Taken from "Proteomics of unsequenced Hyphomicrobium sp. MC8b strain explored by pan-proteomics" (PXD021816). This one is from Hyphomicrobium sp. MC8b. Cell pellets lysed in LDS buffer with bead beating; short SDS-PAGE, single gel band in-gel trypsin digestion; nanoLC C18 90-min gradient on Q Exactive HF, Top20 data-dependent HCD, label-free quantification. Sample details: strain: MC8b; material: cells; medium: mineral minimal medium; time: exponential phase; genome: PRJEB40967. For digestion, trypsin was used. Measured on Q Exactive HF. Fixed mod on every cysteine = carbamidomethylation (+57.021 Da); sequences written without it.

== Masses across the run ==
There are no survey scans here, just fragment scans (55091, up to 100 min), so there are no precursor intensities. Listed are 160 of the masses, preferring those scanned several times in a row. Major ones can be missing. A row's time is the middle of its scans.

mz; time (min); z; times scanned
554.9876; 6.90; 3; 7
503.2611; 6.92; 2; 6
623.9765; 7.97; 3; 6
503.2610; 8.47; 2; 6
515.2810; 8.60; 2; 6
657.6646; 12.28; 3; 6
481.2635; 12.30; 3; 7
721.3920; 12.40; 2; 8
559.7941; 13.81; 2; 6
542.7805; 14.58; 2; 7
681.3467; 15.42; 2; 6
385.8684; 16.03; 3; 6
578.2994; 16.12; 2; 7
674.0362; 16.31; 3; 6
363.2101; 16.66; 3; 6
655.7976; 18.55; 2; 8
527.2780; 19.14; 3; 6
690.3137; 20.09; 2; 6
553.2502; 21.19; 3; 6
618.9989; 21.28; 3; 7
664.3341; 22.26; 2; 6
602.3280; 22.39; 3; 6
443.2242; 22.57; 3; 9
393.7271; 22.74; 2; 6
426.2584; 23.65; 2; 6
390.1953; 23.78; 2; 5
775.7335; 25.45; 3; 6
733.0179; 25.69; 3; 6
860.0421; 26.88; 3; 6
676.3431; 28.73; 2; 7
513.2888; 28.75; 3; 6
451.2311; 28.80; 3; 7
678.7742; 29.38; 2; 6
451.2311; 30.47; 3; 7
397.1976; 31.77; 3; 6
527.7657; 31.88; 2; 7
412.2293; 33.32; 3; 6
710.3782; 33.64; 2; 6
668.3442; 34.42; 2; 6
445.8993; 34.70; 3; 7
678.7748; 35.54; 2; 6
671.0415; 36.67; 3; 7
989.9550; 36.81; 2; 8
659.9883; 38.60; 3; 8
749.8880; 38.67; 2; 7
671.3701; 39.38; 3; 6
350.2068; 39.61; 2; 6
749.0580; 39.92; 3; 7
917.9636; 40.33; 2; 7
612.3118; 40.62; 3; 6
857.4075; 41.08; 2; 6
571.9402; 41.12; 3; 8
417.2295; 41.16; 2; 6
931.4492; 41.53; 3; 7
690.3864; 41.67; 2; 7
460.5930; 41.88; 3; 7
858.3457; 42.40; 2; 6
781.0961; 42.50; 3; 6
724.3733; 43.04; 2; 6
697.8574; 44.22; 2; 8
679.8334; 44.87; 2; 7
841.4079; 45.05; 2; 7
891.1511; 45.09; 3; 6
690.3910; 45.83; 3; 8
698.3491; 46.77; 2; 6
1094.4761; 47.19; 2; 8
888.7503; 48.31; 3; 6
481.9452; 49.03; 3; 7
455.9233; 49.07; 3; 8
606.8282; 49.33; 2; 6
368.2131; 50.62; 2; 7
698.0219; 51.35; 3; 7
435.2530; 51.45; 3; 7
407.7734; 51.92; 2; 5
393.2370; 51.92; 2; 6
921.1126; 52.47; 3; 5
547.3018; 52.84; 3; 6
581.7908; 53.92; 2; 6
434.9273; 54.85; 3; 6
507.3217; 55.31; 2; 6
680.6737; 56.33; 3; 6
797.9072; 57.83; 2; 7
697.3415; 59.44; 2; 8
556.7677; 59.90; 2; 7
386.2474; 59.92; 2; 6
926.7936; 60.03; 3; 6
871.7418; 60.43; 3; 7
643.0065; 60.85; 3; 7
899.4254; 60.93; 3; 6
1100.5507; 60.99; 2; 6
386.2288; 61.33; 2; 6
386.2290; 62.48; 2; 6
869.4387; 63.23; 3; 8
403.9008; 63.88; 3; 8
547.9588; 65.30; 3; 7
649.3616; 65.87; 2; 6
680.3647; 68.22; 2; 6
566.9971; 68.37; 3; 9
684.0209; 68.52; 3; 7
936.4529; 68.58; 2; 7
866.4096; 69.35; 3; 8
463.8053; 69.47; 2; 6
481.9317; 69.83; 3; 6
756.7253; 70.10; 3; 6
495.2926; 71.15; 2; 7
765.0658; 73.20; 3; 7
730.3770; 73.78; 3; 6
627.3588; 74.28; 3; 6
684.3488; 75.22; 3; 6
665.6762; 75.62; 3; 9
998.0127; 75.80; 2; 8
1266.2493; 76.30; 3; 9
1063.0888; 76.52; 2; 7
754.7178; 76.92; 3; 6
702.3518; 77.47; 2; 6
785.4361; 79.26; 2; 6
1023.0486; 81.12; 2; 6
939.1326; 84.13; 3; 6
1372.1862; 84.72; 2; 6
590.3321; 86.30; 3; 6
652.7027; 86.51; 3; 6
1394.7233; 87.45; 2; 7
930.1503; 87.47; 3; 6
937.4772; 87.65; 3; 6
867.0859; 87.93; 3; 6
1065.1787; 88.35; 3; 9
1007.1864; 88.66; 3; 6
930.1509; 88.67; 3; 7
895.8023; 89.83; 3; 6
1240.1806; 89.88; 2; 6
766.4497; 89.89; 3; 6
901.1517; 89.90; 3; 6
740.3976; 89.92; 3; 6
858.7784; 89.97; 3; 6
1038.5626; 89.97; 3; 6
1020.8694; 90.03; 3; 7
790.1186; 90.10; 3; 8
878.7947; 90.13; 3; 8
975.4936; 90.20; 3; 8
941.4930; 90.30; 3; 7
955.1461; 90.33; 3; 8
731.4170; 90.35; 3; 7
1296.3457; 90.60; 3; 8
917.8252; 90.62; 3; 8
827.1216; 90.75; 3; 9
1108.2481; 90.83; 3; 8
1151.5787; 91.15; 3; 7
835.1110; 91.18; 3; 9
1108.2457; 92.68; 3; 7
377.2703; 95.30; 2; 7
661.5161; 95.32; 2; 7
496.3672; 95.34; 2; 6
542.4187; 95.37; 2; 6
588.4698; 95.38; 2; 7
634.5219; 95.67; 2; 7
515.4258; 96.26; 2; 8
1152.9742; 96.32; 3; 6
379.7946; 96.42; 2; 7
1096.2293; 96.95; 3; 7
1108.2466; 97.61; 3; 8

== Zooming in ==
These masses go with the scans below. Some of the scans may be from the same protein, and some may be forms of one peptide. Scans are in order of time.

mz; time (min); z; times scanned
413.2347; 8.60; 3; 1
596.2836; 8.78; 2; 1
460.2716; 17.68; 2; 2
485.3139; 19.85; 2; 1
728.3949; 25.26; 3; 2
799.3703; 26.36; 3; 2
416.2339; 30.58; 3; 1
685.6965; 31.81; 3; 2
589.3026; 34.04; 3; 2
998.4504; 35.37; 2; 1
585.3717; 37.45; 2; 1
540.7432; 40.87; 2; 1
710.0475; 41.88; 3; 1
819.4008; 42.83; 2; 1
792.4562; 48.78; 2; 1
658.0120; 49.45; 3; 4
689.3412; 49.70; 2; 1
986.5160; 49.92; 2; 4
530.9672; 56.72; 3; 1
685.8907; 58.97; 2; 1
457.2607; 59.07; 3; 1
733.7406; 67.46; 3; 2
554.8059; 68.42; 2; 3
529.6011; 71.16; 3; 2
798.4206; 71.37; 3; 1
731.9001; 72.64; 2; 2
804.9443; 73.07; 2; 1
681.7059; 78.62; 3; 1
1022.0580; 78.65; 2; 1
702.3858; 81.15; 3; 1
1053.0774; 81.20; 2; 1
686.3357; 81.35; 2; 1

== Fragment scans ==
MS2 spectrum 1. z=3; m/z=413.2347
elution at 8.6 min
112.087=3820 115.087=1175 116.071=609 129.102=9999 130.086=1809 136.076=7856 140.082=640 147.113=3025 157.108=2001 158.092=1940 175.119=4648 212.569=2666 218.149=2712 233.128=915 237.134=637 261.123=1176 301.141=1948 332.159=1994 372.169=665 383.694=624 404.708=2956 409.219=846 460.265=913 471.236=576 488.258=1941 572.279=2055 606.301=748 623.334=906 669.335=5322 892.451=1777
Fragment matches: nothing assigned
Proposed sequence: unknown

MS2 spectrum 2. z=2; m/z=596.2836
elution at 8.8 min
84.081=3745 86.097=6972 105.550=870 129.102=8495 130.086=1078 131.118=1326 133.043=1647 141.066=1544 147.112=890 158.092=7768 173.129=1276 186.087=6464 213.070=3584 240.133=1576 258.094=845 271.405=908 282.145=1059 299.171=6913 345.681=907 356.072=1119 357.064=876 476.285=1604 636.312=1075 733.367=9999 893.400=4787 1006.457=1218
Fragment matches:
mz,ion
147.112,y1 +K
476.285,y5
636.312,y6 +C
733.367,y7 +P
893.400,y8 +C
186.087,b2 +NA
299.171,b3 +L
129.102,y1-H2O
130.086,y1-NH3
282.145,b3-NH3
158.092,a2
84.081,immonium K-NH3
86.097,immonium L/I
133.043,immonium C(cam)
Proposed sequence: NALCPCGSGKK, 0.99

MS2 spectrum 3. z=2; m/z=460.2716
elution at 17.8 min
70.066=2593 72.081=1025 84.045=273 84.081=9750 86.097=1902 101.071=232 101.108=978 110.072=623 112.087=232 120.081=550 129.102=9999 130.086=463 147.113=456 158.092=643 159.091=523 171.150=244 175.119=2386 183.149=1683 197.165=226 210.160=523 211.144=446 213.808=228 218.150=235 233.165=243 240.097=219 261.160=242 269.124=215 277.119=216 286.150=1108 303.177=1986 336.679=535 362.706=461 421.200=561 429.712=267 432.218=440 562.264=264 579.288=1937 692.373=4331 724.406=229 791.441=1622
Fragment matches: nothing assigned
Proposed sequence: unknown

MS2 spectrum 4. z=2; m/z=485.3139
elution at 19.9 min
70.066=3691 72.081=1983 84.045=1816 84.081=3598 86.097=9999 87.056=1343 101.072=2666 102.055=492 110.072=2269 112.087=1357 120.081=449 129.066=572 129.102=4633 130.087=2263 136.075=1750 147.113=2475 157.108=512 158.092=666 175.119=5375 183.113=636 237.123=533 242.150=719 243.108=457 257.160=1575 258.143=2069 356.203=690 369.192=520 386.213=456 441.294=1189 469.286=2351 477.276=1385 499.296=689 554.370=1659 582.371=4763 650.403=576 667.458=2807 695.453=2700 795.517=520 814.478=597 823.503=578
Fragment matches:
mz,ion
147.113,y1 +K
356.203,b3 +RAQ
469.286,b4 +L
582.371,b5 +I
695.453,b6 +L
823.503,b7 +Q
129.102,y1-H2O
130.087,y1-NH3
257.160,y2-H2O
258.143,y2-NH3
441.294,a4
667.458,a6
795.517,a7
84.045,immonium Q-NH3
84.081,immonium K-NH3
86.097,immonium L/I
101.072,immonium Q
112.087,immonium R-NH3
Proposed sequence: RAQLILQK, 0.85; alternatively none of these, 0.15

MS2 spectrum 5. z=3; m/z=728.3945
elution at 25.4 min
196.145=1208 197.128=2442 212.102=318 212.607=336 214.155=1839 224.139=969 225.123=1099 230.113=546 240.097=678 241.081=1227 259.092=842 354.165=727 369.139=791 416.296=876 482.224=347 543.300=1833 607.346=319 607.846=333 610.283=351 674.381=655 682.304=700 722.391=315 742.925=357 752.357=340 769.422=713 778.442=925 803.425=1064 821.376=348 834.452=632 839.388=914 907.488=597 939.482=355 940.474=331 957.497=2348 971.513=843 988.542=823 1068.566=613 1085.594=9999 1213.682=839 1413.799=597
Fragment matches: nothing assigned
Proposed sequence: unidentified

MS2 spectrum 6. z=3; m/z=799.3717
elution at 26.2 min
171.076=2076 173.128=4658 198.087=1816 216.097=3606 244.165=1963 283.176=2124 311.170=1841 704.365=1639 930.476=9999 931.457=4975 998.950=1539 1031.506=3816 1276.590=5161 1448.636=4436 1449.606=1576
Fragment matches:
mz,ion
704.365,y6
1031.506,y9 +TPE
1276.590,y12 +GGM
1448.636,y14 +GD
998.950,y20++
216.097,b3 +GAS
198.087,b3-H2O
311.170,b4-H2O
Proposed sequence: GASIAGTSTTTGDGGMTPEERGQSK, 0.60; alternatively GASLAGTSTTTGDGGMTPEERGQSK, 0.30
Leucine and isoleucine cannot be told apart here.

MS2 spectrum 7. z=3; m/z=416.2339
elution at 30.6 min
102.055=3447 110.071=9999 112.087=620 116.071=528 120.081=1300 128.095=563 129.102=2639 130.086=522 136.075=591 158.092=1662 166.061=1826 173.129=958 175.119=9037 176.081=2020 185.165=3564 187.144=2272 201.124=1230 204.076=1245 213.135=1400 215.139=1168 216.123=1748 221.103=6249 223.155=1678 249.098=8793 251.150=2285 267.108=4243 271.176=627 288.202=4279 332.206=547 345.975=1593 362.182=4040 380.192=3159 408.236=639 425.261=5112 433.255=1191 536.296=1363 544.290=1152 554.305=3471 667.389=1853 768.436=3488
Fragment matches:
mz,ion
175.119,y1 +R
288.202,y2 +L
425.261,y3 +H
213.135,y3++
554.305,y4 +E
667.389,y5 +L
768.436,y6 +T
267.108,b2 +EH
380.192,b3 +L
158.092,y1-NH3
271.176,y2-NH3
408.236,y3-NH3
536.296,y4-H2O
249.098,b2-H2O
362.182,b3-H2O
102.055,a1
173.129,int VT-CO
187.144,int TL-CO
201.124,int VT
215.139,int TL
223.155,int HL-CO
251.150,int HL
110.071,immonium H
112.087,immonium R-NH3
Proposed sequence: EHLVTLEHLR, 0.99

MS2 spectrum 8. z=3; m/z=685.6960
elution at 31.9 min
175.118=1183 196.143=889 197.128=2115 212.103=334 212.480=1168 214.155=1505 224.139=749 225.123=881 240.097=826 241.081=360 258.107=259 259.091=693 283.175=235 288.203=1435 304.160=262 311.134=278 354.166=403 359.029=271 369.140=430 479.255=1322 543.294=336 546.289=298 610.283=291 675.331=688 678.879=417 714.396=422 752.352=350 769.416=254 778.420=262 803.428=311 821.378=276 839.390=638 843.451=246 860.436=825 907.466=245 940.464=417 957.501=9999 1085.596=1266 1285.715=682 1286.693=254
Fragment matches: nothing assigned
Proposed sequence: unidentified

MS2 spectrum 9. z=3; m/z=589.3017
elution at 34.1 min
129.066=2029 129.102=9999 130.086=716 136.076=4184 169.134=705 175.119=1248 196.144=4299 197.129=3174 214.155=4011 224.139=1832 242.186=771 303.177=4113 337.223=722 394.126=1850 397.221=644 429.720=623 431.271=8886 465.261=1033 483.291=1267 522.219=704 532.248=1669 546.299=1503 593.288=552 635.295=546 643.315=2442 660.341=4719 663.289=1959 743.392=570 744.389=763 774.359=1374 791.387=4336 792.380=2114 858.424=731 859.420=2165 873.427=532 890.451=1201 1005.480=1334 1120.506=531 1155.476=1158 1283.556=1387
Fragment matches:
mz,ion
431.271,y3 +QRK
546.299,y4 +D
660.341,y5 +N
791.387,y6 +M
890.451,y7 +V
1005.480,y8 +D
1120.506,y9 +D
1283.556,y10 +Y
129.102,y1-H2O
130.086,y1-NH3
643.315,y5-NH3
774.359,y6-NH3
873.427,y7-NH3
224.139,b2-H2O
337.223,b3-H2O
744.389,b6-NH3
859.420,b7-NH3
429.720,b7-H2O++
214.155,a2
242.186,int LK
394.126,int YDD
522.219,int KYDD
136.076,immonium Y
Proposed sequence: QILKYDDVMNDQRK, 0.99

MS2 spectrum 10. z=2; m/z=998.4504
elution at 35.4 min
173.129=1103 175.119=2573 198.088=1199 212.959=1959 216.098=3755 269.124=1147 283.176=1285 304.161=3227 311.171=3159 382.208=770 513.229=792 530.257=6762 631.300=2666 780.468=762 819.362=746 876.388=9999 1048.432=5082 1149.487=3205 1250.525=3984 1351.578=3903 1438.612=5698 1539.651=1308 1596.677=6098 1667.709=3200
Fragment matches:
mz,ion
175.119,y1 +R
304.161,y2 +E
530.257,y4 +PE
631.300,y5 +T
819.362,y7 +GM
876.388,y8 +G
1048.432,y10 +GD
1149.487,y11 +T
1250.525,y12 +T
1351.578,y13 +T
1438.612,y14 +S
1539.651,y15 +T
1596.677,y16 +G
1667.709,y17 +A
216.098,b3 +GAS
513.229,y4-NH3
198.088,b3-H2O
311.171,b4-H2O
382.208,b5-H2O
Proposed sequence: GASLAGTSTTTGDGGMTPEER, 0.50; alternatively GASIAGTSTTTGDGGMTPEER, 0.50
Leucine and isoleucine cannot be told apart here.

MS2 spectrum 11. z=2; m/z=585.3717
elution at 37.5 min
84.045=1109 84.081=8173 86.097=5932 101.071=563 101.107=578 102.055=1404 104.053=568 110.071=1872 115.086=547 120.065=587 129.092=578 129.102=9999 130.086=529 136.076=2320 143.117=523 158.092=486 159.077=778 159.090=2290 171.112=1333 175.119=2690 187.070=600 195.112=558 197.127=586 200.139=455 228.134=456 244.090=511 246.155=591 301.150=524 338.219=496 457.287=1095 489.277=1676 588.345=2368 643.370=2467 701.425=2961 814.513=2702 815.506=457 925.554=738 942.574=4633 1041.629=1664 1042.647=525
Fragment matches:
mz,ion
175.119,y1 +R
489.277,y5
588.345,y6 +V
701.425,y7 +I
814.513,y8 +L
942.574,y9 +Q
1041.629,y10 +V
158.092,y1-NH3
925.554,y9-NH3
338.219,b3-H2O
101.107,a1
228.134,int GGI
301.150,int VSGG
84.045,immonium Q-NH3
84.081,immonium K-NH3
86.097,immonium L/I
101.071,immonium Q
Proposed sequence: KVQLIVSGGIR, 0.99

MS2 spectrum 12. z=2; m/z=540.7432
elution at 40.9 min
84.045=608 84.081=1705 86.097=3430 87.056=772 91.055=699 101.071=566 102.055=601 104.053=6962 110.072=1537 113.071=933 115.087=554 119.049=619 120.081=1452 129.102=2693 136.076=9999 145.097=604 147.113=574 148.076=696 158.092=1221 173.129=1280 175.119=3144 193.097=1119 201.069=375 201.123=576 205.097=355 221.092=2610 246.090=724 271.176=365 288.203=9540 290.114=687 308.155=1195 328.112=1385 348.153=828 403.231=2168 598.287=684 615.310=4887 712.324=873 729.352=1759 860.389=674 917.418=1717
Fragment matches:
mz,ion
175.119,y1 +R
288.203,y2 +L
403.231,y3 +D
615.310,y5 +PD
308.155,y5++
729.352,y6 +N
860.389,y7 +M
917.418,y8 +G
221.092,b2 +YG
158.092,y1-NH3
271.176,y2-NH3
598.287,y5-NH3
712.324,y6-NH3
193.097,a2
246.090,int MN
328.112,int PDD
86.097,immonium L/I
87.056,immonium N
104.053,immonium M
136.076,immonium Y
Proposed sequence: YGMNPDDLR, 0.99

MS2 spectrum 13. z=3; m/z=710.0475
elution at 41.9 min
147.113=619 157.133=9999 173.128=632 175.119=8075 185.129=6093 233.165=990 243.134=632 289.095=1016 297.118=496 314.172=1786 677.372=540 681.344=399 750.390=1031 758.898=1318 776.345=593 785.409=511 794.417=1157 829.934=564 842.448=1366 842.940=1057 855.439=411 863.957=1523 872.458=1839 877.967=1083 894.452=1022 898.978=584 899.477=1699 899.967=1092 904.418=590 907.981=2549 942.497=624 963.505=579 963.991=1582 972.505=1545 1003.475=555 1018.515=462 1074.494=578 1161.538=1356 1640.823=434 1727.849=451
Fragment matches:
mz,ion
175.119,y1 +R
677.372,y11++
758.898,y12++ +Y
872.458,y15++ +GGL
907.981,y16++ +A
972.505,y17++ +E
185.129,b2 +AL
314.172,b3 +E
750.390,y12-NH3++
863.957,y15-NH3++
898.978,y16-H2O++
963.505,y17-H2O++
963.991,y17-NH3++
157.133,a2
243.134,int LE
Proposed sequence: ALEAGGLYVLATERHESRR, 0.90

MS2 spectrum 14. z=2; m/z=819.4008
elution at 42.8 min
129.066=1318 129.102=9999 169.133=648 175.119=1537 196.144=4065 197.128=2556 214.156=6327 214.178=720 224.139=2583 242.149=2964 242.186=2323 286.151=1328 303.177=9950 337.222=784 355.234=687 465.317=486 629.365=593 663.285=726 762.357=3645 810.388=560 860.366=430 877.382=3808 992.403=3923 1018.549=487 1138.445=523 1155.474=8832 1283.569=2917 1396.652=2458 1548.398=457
Compared with scan 9, the neutral mass is about 128.10 Da lighter. Moved by the same mass: scan 9's y3 to 303.177 (y2 here), y6 to 663.285 (y5 here), y7 to 762.357 (y6 here), y8 to 877.382 (y7 here), y9 to 992.403 (y8 here).
Fragment matches:
mz,ion
175.119,y1 +R
303.177,y2 +Q
663.285,y5 +MND
762.357,y6 +V
877.382,y7 +D
992.403,y8 +D
1155.474,y9 +Y
1283.569,y10 +K
1396.652,y11 +L
242.149,b2 +QI
355.234,b3 +L
286.151,y2-NH3
1138.445,y9-NH3
224.139,b2-H2O
337.222,b3-H2O
465.317,b4-H2O
629.365,b5-NH3
214.156,a2
810.388,precursor-H2O++
242.186,int LK
Proposed sequence: QILKYDDVMNDQR, 0.99

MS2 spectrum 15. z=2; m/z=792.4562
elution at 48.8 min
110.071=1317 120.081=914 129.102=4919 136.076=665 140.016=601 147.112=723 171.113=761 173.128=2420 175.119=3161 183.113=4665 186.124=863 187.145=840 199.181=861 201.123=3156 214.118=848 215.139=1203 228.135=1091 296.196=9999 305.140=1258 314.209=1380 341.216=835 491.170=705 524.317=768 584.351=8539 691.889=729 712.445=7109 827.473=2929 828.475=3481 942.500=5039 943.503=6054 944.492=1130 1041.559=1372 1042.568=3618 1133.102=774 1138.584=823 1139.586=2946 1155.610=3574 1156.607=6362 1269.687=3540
Fragment matches: nothing assigned
Proposed sequence: unidentified

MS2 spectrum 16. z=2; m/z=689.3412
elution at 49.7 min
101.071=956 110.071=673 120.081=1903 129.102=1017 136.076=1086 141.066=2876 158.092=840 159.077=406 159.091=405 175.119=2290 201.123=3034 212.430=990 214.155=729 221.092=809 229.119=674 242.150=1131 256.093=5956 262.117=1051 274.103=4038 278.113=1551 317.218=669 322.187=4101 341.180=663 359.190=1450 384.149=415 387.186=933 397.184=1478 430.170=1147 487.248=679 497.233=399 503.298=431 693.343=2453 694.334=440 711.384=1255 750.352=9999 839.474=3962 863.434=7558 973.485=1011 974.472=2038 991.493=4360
Fragment matches:
mz,ion
175.119,y1 +R
322.187,y2 +F
750.352,y7
863.434,y8 +L
991.493,y9 +Q
159.077,b2 +GT
274.103,b3 +D
387.186,b4 +I
158.092,y1-NH3
973.485,y9-H2O
974.472,y9-NH3
487.248,y9-H2O++
141.066,b2-H2O
256.093,b3-H2O
497.233,b5-H2O
359.190,a4
201.123,int DI-CO
214.155,int IQ-CO
229.119,int DI
242.150,int IQ
101.071,immonium Q
120.081,immonium F
Proposed sequence: GTDIQLGGNAEFR, 0.99

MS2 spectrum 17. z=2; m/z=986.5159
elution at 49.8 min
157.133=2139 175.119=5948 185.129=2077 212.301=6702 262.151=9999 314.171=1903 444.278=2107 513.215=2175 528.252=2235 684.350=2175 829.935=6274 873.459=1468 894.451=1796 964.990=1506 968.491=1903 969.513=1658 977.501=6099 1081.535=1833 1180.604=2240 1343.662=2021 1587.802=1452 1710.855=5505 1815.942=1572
Compared with scan 13, this peptide measures about 156.10 Da lighter. Shared peaks include scan 13's b2, b3 and y1. Shifted by that mass, divided by the ion's charge: that scan's y16++ to 829.935 (y15++ here), y17++ to 894.451 (y16++ here).
Fragment matches:
mz,ion
175.119,y1 +R
262.151,y2 +S
528.252,y4 +HE
684.350,y5 +R
829.935,y15++
894.451,y16++ +E
185.129,b2 +AL
314.171,b3 +E
1081.535,y9-NH3
1180.604,y10-NH3
1343.662,y11-NH3
157.133,a2
977.501,precursor-H2O++
Proposed sequence: ALEAGGLYVLATERHESR, 0.90

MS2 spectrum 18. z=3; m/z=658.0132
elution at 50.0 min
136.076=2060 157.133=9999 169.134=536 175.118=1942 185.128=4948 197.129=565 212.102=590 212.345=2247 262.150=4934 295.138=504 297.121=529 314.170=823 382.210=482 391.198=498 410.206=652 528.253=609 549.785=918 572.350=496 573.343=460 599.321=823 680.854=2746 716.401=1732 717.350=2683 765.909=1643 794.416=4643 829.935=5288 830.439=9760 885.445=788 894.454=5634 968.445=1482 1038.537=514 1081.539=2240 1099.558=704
The same neutral mass as scan 17, at another charge and at about the same time. Recurring here: that scan's b2, b3, y1, y2, y4, y15++ and y16++.
Fragment matches:
mz,ion
175.118,y1 +R
262.150,y2 +S
391.198,y3 +E
528.253,y4 +H
549.785,y9++
599.321,y10++ +V
680.854,y11++ +Y
765.909,y13++ +GL
794.416,y14++ +G
829.935,y15++ +A
894.454,y16++ +E
185.128,b2 +AL
314.170,b3 +E
968.445,y8-NH3
1081.539,y9-NH3
885.445,y16-H2O++
157.133,a2
136.076,immonium Y
830.439,y15++ M+1
Proposed sequence: ALEAGGLYVLATERHESR, 0.99

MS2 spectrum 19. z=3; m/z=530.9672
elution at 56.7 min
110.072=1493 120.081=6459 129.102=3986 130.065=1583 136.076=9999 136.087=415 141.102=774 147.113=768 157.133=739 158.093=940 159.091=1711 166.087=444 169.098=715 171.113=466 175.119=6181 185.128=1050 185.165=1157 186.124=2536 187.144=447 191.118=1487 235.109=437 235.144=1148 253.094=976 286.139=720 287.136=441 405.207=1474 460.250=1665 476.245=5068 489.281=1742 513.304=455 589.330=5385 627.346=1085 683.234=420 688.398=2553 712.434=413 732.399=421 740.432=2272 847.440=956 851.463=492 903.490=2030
Fragment matches:
mz,ion
175.119,y1 +R
405.207,y3 +TE
476.245,y4 +A
589.330,y5 +L
688.398,y6 +V
851.463,y7 +Y
513.304,b5
627.346,b7 +GG
740.432,b8 +L
903.490,b9 +Y
158.093,y1-NH3
287.136,y2-NH3
712.434,a8
157.133,int AL-CO
171.113,int GL
185.128,int AL
136.076,immonium Y
Proposed sequence: KALEAGGLYVLATER, 0.99

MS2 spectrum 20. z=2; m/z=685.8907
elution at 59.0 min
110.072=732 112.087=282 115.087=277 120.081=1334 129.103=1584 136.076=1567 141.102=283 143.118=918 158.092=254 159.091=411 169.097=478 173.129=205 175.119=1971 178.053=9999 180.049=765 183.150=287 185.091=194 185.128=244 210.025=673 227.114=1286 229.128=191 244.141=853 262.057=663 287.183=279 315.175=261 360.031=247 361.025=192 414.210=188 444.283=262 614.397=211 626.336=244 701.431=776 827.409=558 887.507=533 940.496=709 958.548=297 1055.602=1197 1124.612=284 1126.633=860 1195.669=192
Fragment matches:
mz,ion
175.119,y1 +R
614.397,y6
701.431,y7 +S
887.507,y8 +W
958.548,y9 +A
1055.602,y10 +P
1126.633,y11 +A
244.141,b2 +SR
315.175,b3 +A
827.409,b8
414.210,b8++
940.496,b9 +L
1124.612,b11 +IA
1195.669,b12 +A
158.092,y1-NH3
229.128,y2-NH3
227.114,b2-NH3
287.183,a3
112.087,immonium R-NH3
159.091,immonium W
Proposed sequence: SRAPAWSALIAAR as its M+1 isotope, 0.99

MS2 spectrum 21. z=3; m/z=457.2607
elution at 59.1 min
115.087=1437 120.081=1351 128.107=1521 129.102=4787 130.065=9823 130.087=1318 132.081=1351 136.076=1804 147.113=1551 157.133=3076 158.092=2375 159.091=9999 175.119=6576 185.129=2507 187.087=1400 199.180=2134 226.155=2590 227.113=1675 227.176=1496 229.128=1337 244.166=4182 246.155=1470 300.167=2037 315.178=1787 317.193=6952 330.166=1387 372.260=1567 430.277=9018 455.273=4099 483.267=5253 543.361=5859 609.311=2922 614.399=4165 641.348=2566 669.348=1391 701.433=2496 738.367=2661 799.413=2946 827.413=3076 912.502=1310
Fragment matches:
mz,ion
175.119,y1 +R
246.155,y2 +A
317.193,y3 +A
430.277,y4 +I
543.361,y5 +L
614.399,y6 +A
701.433,y7 +S
315.178,b3 +SRA
158.092,b3++
483.267,b5 +PA
669.348,b6 +W
827.413,b8 +SA
229.128,y2-NH3
300.167,y3-NH3
227.113,b2-NH3
738.367,b7-H2O
455.273,a5
641.348,a6
157.133,int AL-CO
185.129,int AL
199.180,int LI-CO
227.176,int LI
159.091,immonium W
Proposed sequence: SRAPAWSALIAAR, 0.99

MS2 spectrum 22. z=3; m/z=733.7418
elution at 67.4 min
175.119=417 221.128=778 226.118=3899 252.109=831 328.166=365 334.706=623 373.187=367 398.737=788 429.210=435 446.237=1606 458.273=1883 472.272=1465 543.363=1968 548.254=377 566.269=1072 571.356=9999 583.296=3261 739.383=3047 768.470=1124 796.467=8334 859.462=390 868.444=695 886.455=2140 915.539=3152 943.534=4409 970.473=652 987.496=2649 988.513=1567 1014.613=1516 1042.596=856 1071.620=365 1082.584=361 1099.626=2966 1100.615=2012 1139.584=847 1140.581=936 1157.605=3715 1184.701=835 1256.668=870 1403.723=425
Fragment matches:
mz,ion
446.237,y4
583.296,y5 +H
739.383,y7 +GV
886.455,y8 +F
987.496,y9 +T
1157.605,y11 +GL
1256.668,y12 +V
1403.723,y13 +F
458.273,b4
571.356,b5 +L
334.706,b6++ +P
796.467,b7 +Q
398.737,b7++
943.534,b8 +F
472.272,b8++
1042.596,b9 +V
1099.626,b10 +G
429.210,y4-NH3
566.269,y5-NH3
970.473,y9-NH3
1139.584,y11-H2O
1140.581,y11-NH3
328.166,b3-NH3
221.128,b4-NH3++
1082.584,b10-NH3
543.363,a5
768.470,a7
915.539,a8
1014.613,a9
226.118,int PQ
252.109,int HN
373.187,int PQF
Proposed sequence: RSTILPQFVGLTFGVHNGQK, 0.99

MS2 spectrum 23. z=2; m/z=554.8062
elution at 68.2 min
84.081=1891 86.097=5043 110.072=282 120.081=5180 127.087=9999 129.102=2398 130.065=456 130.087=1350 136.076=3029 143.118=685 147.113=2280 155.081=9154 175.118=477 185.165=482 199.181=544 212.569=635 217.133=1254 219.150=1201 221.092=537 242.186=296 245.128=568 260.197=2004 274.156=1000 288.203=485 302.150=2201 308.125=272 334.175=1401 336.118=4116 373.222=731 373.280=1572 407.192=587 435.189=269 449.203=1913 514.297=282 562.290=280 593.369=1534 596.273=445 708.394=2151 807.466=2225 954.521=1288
Fragment matches:
mz,ion
147.113,y1 +K
260.197,y2 +L
373.280,y3 +L
593.369,y5 +GY
708.394,y6 +D
807.466,y7 +V
155.081,b2 +GP
302.150,b3 +F
129.102,y1-H2O
130.087,y1-NH3
242.186,y2-H2O
127.087,a2
274.156,a3
217.133,int PF-CO
221.092,int GY
245.128,int PF
334.175,int GYL
336.118,int DGY
435.189,int VDGY
449.203,int DGYL
84.081,immonium K-NH3
86.097,immonium L/I
120.081,immonium F
136.076,immonium Y
Proposed sequence: GPFVDGYLLK, 0.99

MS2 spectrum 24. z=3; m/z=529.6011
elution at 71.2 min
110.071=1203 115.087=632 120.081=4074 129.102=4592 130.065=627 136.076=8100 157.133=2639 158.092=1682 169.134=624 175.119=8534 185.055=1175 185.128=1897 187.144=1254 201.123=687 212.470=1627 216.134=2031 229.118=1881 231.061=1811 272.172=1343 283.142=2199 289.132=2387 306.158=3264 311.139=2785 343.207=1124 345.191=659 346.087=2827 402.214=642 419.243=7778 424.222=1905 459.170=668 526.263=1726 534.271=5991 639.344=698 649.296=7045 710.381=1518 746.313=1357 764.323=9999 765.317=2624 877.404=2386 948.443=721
Fragment matches:
mz,ion
175.119,y1 +R
306.158,y2 +M
419.243,y3 +L
534.271,y4 +D
649.296,y5 +D
764.323,y6 +D
877.404,y7 +L
948.443,y8 +A
216.134,b2 +SK
526.263,b4 +FY
639.344,b5 +L
710.381,b6 +A
158.092,y1-NH3
289.132,y2-NH3
402.214,y3-NH3
746.313,y6-H2O
345.191,b3-H2O
157.133,int LA-CO
185.128,int LA
201.123,int LD-CO
229.118,int LD
231.061,int DD
283.142,int FY-CO
311.139,int FY
346.087,int DDD
424.222,int FYL
459.170,int LDDD
120.081,immonium F
136.076,immonium Y
Proposed sequence: SKFYLALDDDLMR, 0.99

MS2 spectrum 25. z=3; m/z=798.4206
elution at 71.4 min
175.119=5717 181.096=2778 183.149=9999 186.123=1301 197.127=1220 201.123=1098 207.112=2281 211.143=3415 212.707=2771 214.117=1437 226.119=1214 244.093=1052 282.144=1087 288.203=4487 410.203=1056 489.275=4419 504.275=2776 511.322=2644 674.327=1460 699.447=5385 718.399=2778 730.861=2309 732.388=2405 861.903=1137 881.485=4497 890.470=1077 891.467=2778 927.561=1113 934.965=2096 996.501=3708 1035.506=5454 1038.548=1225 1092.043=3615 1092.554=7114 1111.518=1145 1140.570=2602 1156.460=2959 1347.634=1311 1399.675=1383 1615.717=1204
Fragment matches:
mz,ion
175.119,y1 +R
288.203,y2 +I
504.275,y4 +SE
718.399,y6 +TL
881.485,y7 +Y
996.501,y8 +D
1111.518,y9 +D
1035.506,y18++
1092.043,y19++ +L
1140.570,y20++ +P
211.143,b2 +IP
183.149,a2
201.123,int LS
1092.554,y19++ M+1
Proposed sequence: IPLTTPRPSATFDDYTLSEIR, 0.99

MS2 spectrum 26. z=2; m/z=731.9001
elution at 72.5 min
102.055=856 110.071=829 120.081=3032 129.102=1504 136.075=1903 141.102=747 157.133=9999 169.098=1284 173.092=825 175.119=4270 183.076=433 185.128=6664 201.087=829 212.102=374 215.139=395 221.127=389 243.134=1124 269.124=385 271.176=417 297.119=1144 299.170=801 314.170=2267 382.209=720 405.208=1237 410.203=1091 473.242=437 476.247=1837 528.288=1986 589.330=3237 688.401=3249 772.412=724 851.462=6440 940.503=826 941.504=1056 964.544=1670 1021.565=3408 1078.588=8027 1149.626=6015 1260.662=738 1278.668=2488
Compared with scan 19, the neutral mass is about 128.09 Da lighter. The peaks in common include scan 19's y1, y3, y4, y5, y6 and y7.
Fragment matches:
mz,ion
175.119,y1 +R
405.208,y3 +TE
476.247,y4 +A
589.330,y5 +L
688.401,y6 +V
851.462,y7 +Y
964.544,y8 +L
1021.565,y9 +G
1078.588,y10 +G
1149.626,y11 +A
1278.668,y12 +E
185.128,b2 +AL
314.170,b3 +E
1260.662,y12-H2O
157.133,a2
173.092,int AT
183.076,int EA-H2O
201.087,int EA
215.139,int LE-CO
243.134,int LE
299.170,int AGGL
102.055,immonium E
136.075,immonium Y
Proposed sequence: ALEAGGLYVLATER, 0.99

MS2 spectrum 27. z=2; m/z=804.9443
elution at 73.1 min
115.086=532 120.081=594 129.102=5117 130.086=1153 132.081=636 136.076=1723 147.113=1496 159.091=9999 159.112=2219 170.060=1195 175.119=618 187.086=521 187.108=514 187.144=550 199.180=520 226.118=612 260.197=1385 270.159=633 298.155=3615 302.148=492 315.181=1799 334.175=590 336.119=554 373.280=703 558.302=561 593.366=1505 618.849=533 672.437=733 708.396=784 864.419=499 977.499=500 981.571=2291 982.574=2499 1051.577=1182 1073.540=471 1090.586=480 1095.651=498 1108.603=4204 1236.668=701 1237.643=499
Relative to scan 23, this peptide measures about 500.28 Da heavier. The peaks in common include that scan's y1, y2, y3, y5 and y6.
Fragment matches:
mz,ion
147.113,y1 +K
260.197,y2 +L
373.280,y3 +L
593.366,y5 +GY
708.396,y6 +D
1051.577,y9 +PFV
1108.603,y10 +G
618.849,y11++ +K
187.108,b2 +SV
558.302,b5 +WKG
1073.540,b10
129.102,y1-H2O
130.086,y1-NH3
1090.586,y10-H2O
159.112,a2
302.148,int GPF
315.181,int WK
334.175,int GYL
336.119,int DGY
120.081,immonium F
136.076,immonium Y
159.091,immonium W
Proposed sequence: SVWKGPFVDGYLLK, 0.99

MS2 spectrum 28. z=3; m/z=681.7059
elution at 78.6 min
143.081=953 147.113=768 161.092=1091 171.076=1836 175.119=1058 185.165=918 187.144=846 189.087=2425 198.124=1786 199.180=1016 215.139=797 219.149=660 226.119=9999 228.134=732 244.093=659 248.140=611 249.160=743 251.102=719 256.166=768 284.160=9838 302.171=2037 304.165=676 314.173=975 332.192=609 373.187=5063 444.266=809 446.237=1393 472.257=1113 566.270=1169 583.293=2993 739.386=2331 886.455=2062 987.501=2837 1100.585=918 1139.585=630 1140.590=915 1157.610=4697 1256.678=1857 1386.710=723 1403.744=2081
Relative to scan 22, this peptide measures about 156.11 Da lighter. Recurring here: scan 22's y4, y5, y7, y8, y9, y11, y12 and y13. Moved by the same mass: that scan's b4 to 302.171 (b3 here).
Fragment matches:
mz,ion
147.113,y1 +K
332.192,y3 +GQ
446.237,y4 +N
583.293,y5 +H
739.386,y7 +GV
886.455,y8 +F
987.501,y9 +T
1100.585,y10 +L
1157.610,y11 +G
1256.678,y12 +V
1403.744,y13 +F
189.087,b2 +ST
302.171,b3 +I
566.270,y5-NH3
1139.585,y11-H2O
1140.590,y11-NH3
1386.710,y13-NH3
171.076,b2-H2O
284.160,b3-H2O
161.092,a2
187.144,int TI-CO
198.124,int PQ-CO
215.139,int TI
226.119,int PQ
304.165,int FVG
373.187,int PQF
472.257,int PQFV
Proposed sequence: STILPQFVGLTFGVHNGQK, 0.99

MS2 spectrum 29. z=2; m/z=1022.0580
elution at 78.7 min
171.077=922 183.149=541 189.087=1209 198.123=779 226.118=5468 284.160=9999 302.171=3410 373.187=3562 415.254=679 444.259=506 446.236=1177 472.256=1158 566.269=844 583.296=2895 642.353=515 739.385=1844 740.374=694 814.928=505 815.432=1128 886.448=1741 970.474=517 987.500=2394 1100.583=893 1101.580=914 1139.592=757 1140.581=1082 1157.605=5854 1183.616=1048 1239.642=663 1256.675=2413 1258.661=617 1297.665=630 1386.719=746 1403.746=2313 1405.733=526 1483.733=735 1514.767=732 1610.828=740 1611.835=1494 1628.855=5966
Same neutral mass as scan 28, at another charge and at about the same time. Recurring here: scan 28's y5, y7, y8, y9, y10, y11, y12 and y13.
Fragment matches:
mz,ion
446.236,y4
583.296,y5 +H
739.385,y7 +GV
886.448,y8 +F
987.500,y9 +T
1100.583,y10 +L
1157.605,y11 +G
1256.675,y12 +V
1403.746,y13 +F
1628.855,y15 +PQ
814.928,y15++
189.087,b2 +ST
302.171,b3 +I
415.254,b4 +L
566.269,y5-NH3
970.474,y9-NH3
1139.592,y11-H2O
1140.581,y11-NH3
1239.642,y12-NH3
1386.719,y13-NH3
1514.767,y14-NH3
1610.828,y15-H2O
1611.835,y15-NH3
171.077,b2-H2O
284.160,b3-H2O
198.123,int PQ-CO
226.118,int PQ
373.187,int PQF
472.256,int PQFV
1101.580,y10 M+1
Proposed sequence: STILPQFVGLTFGVHNGQK, 0.99

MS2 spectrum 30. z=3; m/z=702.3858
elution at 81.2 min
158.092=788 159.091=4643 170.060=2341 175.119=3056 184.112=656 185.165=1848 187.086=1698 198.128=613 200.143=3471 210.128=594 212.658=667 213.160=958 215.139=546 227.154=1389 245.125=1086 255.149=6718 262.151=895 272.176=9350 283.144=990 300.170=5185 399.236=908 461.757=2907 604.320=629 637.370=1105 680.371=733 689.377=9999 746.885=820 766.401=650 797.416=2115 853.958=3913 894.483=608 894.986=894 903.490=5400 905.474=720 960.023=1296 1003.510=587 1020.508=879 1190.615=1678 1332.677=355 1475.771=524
Fragment matches:
mz,ion
175.119,y1 +R
262.151,y2 +S
637.370,y5 +YVI
766.401,y6 +E
461.757,y7++ +R
604.320,y10++ +GLD
689.377,y12++ +GL
746.885,y13++ +D
797.416,y14++ +T
853.958,y15++ +L
903.490,y16++ +V
960.023,y17++ +L
300.170,b2 +WL
399.236,b3 +V
158.092,y1-NH3
245.125,y2-NH3
905.474,y7-NH3
1020.508,y8-NH3
1190.615,y10-NH3
680.371,y12-H2O++
894.483,y16-H2O++
894.986,y16-NH3++
272.176,a2
185.165,int LV-CO
213.160,int LV
215.139,int LT
159.091,immonium W
Proposed sequence: WLVLTDGLGLDREYVISR, 0.99

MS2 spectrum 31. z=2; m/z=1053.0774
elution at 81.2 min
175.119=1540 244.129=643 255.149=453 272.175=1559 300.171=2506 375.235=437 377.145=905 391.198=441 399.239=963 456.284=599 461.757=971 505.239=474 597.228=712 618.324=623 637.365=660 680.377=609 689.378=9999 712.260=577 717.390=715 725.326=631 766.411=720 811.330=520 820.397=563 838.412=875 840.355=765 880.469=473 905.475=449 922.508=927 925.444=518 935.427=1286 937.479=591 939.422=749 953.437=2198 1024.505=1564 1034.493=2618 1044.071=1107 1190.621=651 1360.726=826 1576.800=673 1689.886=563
Same neutral mass as scan 30, in a different charge state and at about the same time. Shared peaks include scan 30's b2, b3, y1, y5, y6 and y12++.
Fragment matches:
mz,ion
175.119,y1 +R
375.235,y3 +IS
637.365,y5 +YV
766.411,y6 +E
922.508,y7 +R
689.378,y12++
300.171,b2 +WL
399.239,b3 +V
1190.621,y10-NH3
1360.726,y12-NH3
680.377,y12-H2O++
1576.800,y14-NH3
1689.886,y15-NH3
272.175,a2
1044.071,precursor-H2O++
Proposed sequence: WLVLTDGLGLDREYVISR, 0.90

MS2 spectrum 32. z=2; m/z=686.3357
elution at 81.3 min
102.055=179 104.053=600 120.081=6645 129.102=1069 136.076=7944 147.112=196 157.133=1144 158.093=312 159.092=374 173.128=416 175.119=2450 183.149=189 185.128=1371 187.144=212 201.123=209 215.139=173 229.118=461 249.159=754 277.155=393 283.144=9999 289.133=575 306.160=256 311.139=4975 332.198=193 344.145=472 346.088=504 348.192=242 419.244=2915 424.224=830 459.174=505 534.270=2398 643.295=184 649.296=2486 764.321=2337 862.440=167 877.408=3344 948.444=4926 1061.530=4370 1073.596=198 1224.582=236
Against scan 24, the neutral mass is about 215.12 Da lighter. Recurring here: scan 24's y1, y2, y3, y4, y5, y6, y7 and y8. Shifted by that mass: scan 24's b4 to 311.139 (b2 here), b5 to 424.224 (b3 here).
Fragment matches:
mz,ion
175.119,y1 +R
306.160,y2 +M
419.244,y3 +L
534.270,y4 +D
649.296,y5 +D
764.321,y6 +D
877.408,y7 +L
948.444,y8 +A
1061.530,y9 +L
1224.582,y10 +Y
311.139,b2 +FY
424.224,b3 +L
158.093,y1-NH3
289.133,y2-NH3
283.144,a2
157.133,int LA-CO
185.128,int LA
201.123,int LD-CO
229.118,int LD
249.159,int YL-CO
277.155,int YL
344.145,int LDD
346.088,int DDD
348.192,int YLA
459.174,int LDDD
104.053,immonium M
120.081,immonium F
136.076,immonium Y
Proposed sequence: FYLALDDDLMR, 0.99

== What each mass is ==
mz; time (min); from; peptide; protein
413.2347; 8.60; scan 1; unlabelled; -
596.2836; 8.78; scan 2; NALCPCGSGKK; secA
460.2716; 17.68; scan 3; unlabelled; -
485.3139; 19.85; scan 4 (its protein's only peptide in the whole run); RAQLILQK; coaA (rests on one peptide)
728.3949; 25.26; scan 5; unlabelled; -
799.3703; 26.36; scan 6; GASIAGTSTTTGDGGMTPEERGQSK (I or L uncertain); Glutamate synthase domain-containing protein 2 (A0A1I7NRR2)
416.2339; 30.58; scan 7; EHLVTLEHLR; secA
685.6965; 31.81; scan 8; unlabelled; -
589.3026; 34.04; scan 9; QILKYDDVMNDQRK; secA
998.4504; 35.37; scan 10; GASLAGTSTTTGDGGMTPEER (I or L uncertain); Glutamate synthase domain-containing protein 2 (A0A1I7NRR2)
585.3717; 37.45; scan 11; KVQLIVSGGIR; Glutamate synthase domain-containing protein 2 (A0A1I7NRR2)
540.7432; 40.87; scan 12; YGMNPDDLR; Glutamate synthase domain-containing protein 2 (A0A1I7NRR2)
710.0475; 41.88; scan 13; ALEAGGLYVLATERHESRR; secA
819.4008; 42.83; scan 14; QILKYDDVMNDQR; secA
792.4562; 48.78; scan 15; unlabelled; -
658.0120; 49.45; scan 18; ALEAGGLYVLATERHESR; secA
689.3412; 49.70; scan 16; GTDIQLGGNAEFR; secA
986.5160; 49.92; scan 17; ALEAGGLYVLATERHESR; secA
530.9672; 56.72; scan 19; KALEAGGLYVLATER; secA
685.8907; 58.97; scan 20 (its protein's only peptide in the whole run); SRAPAWSALIAAR as its M+1 isotope; Group 1 glycosyl transferase (N0B7T1) (rests on one peptide)
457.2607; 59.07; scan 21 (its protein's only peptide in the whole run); SRAPAWSALIAAR; Group 1 glycosyl transferase (N0B7T1) (rests on one peptide)
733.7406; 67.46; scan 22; RSTILPQFVGLTFGVHNGQK; rpsS
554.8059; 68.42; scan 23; GPFVDGYLLK; rpsS
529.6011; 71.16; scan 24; SKFYLALDDDLMR; secA
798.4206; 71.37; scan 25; IPLTTPRPSATFDDYTLSEIR; Glutamate synthase domain-containing protein 2 (A0A1I7NRR2)
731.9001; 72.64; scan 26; ALEAGGLYVLATER; secA
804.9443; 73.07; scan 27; SVWKGPFVDGYLLK; rpsS
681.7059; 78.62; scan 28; STILPQFVGLTFGVHNGQK; rpsS
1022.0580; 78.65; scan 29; STILPQFVGLTFGVHNGQK; rpsS
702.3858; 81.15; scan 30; WLVLTDGLGLDREYVISR; -
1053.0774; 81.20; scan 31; WLVLTDGLGLDREYVISR; -
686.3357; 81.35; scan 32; FYLALDDDLMR; secA

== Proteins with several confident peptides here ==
- Scans 2, 7, 9, 13, 14, 16, 17, 18, 19, 24, 26 and 32: 11 peptides of Protein translocase subunit SecA (secA, A0A1I7NS47, Hyphomicrobium facile). These scans cover residues 546-558, 595-614, 632-644, 692-705, 824-833 and 964-974 of its 983 residues.
- Scans 6, 10, 11, 12 and 25: 5 peptides of Glutamate synthase domain-containing protein 2 (SAMN04488557_3089, A0A1I7NRR2, Hyphomicrobium facile). These scans cover residues 5-25, 111-135, 146-154 and 295-305 of its 445 residues.
- Scans 22, 23, 27, 28 and 29: 4 peptides of Small ribosomal subunit protein uS19 (rpsS, A0A1I7ND53, Hyphomicrobium facile). These scans cover residues 4-17 and 37-56 of its 92 residues.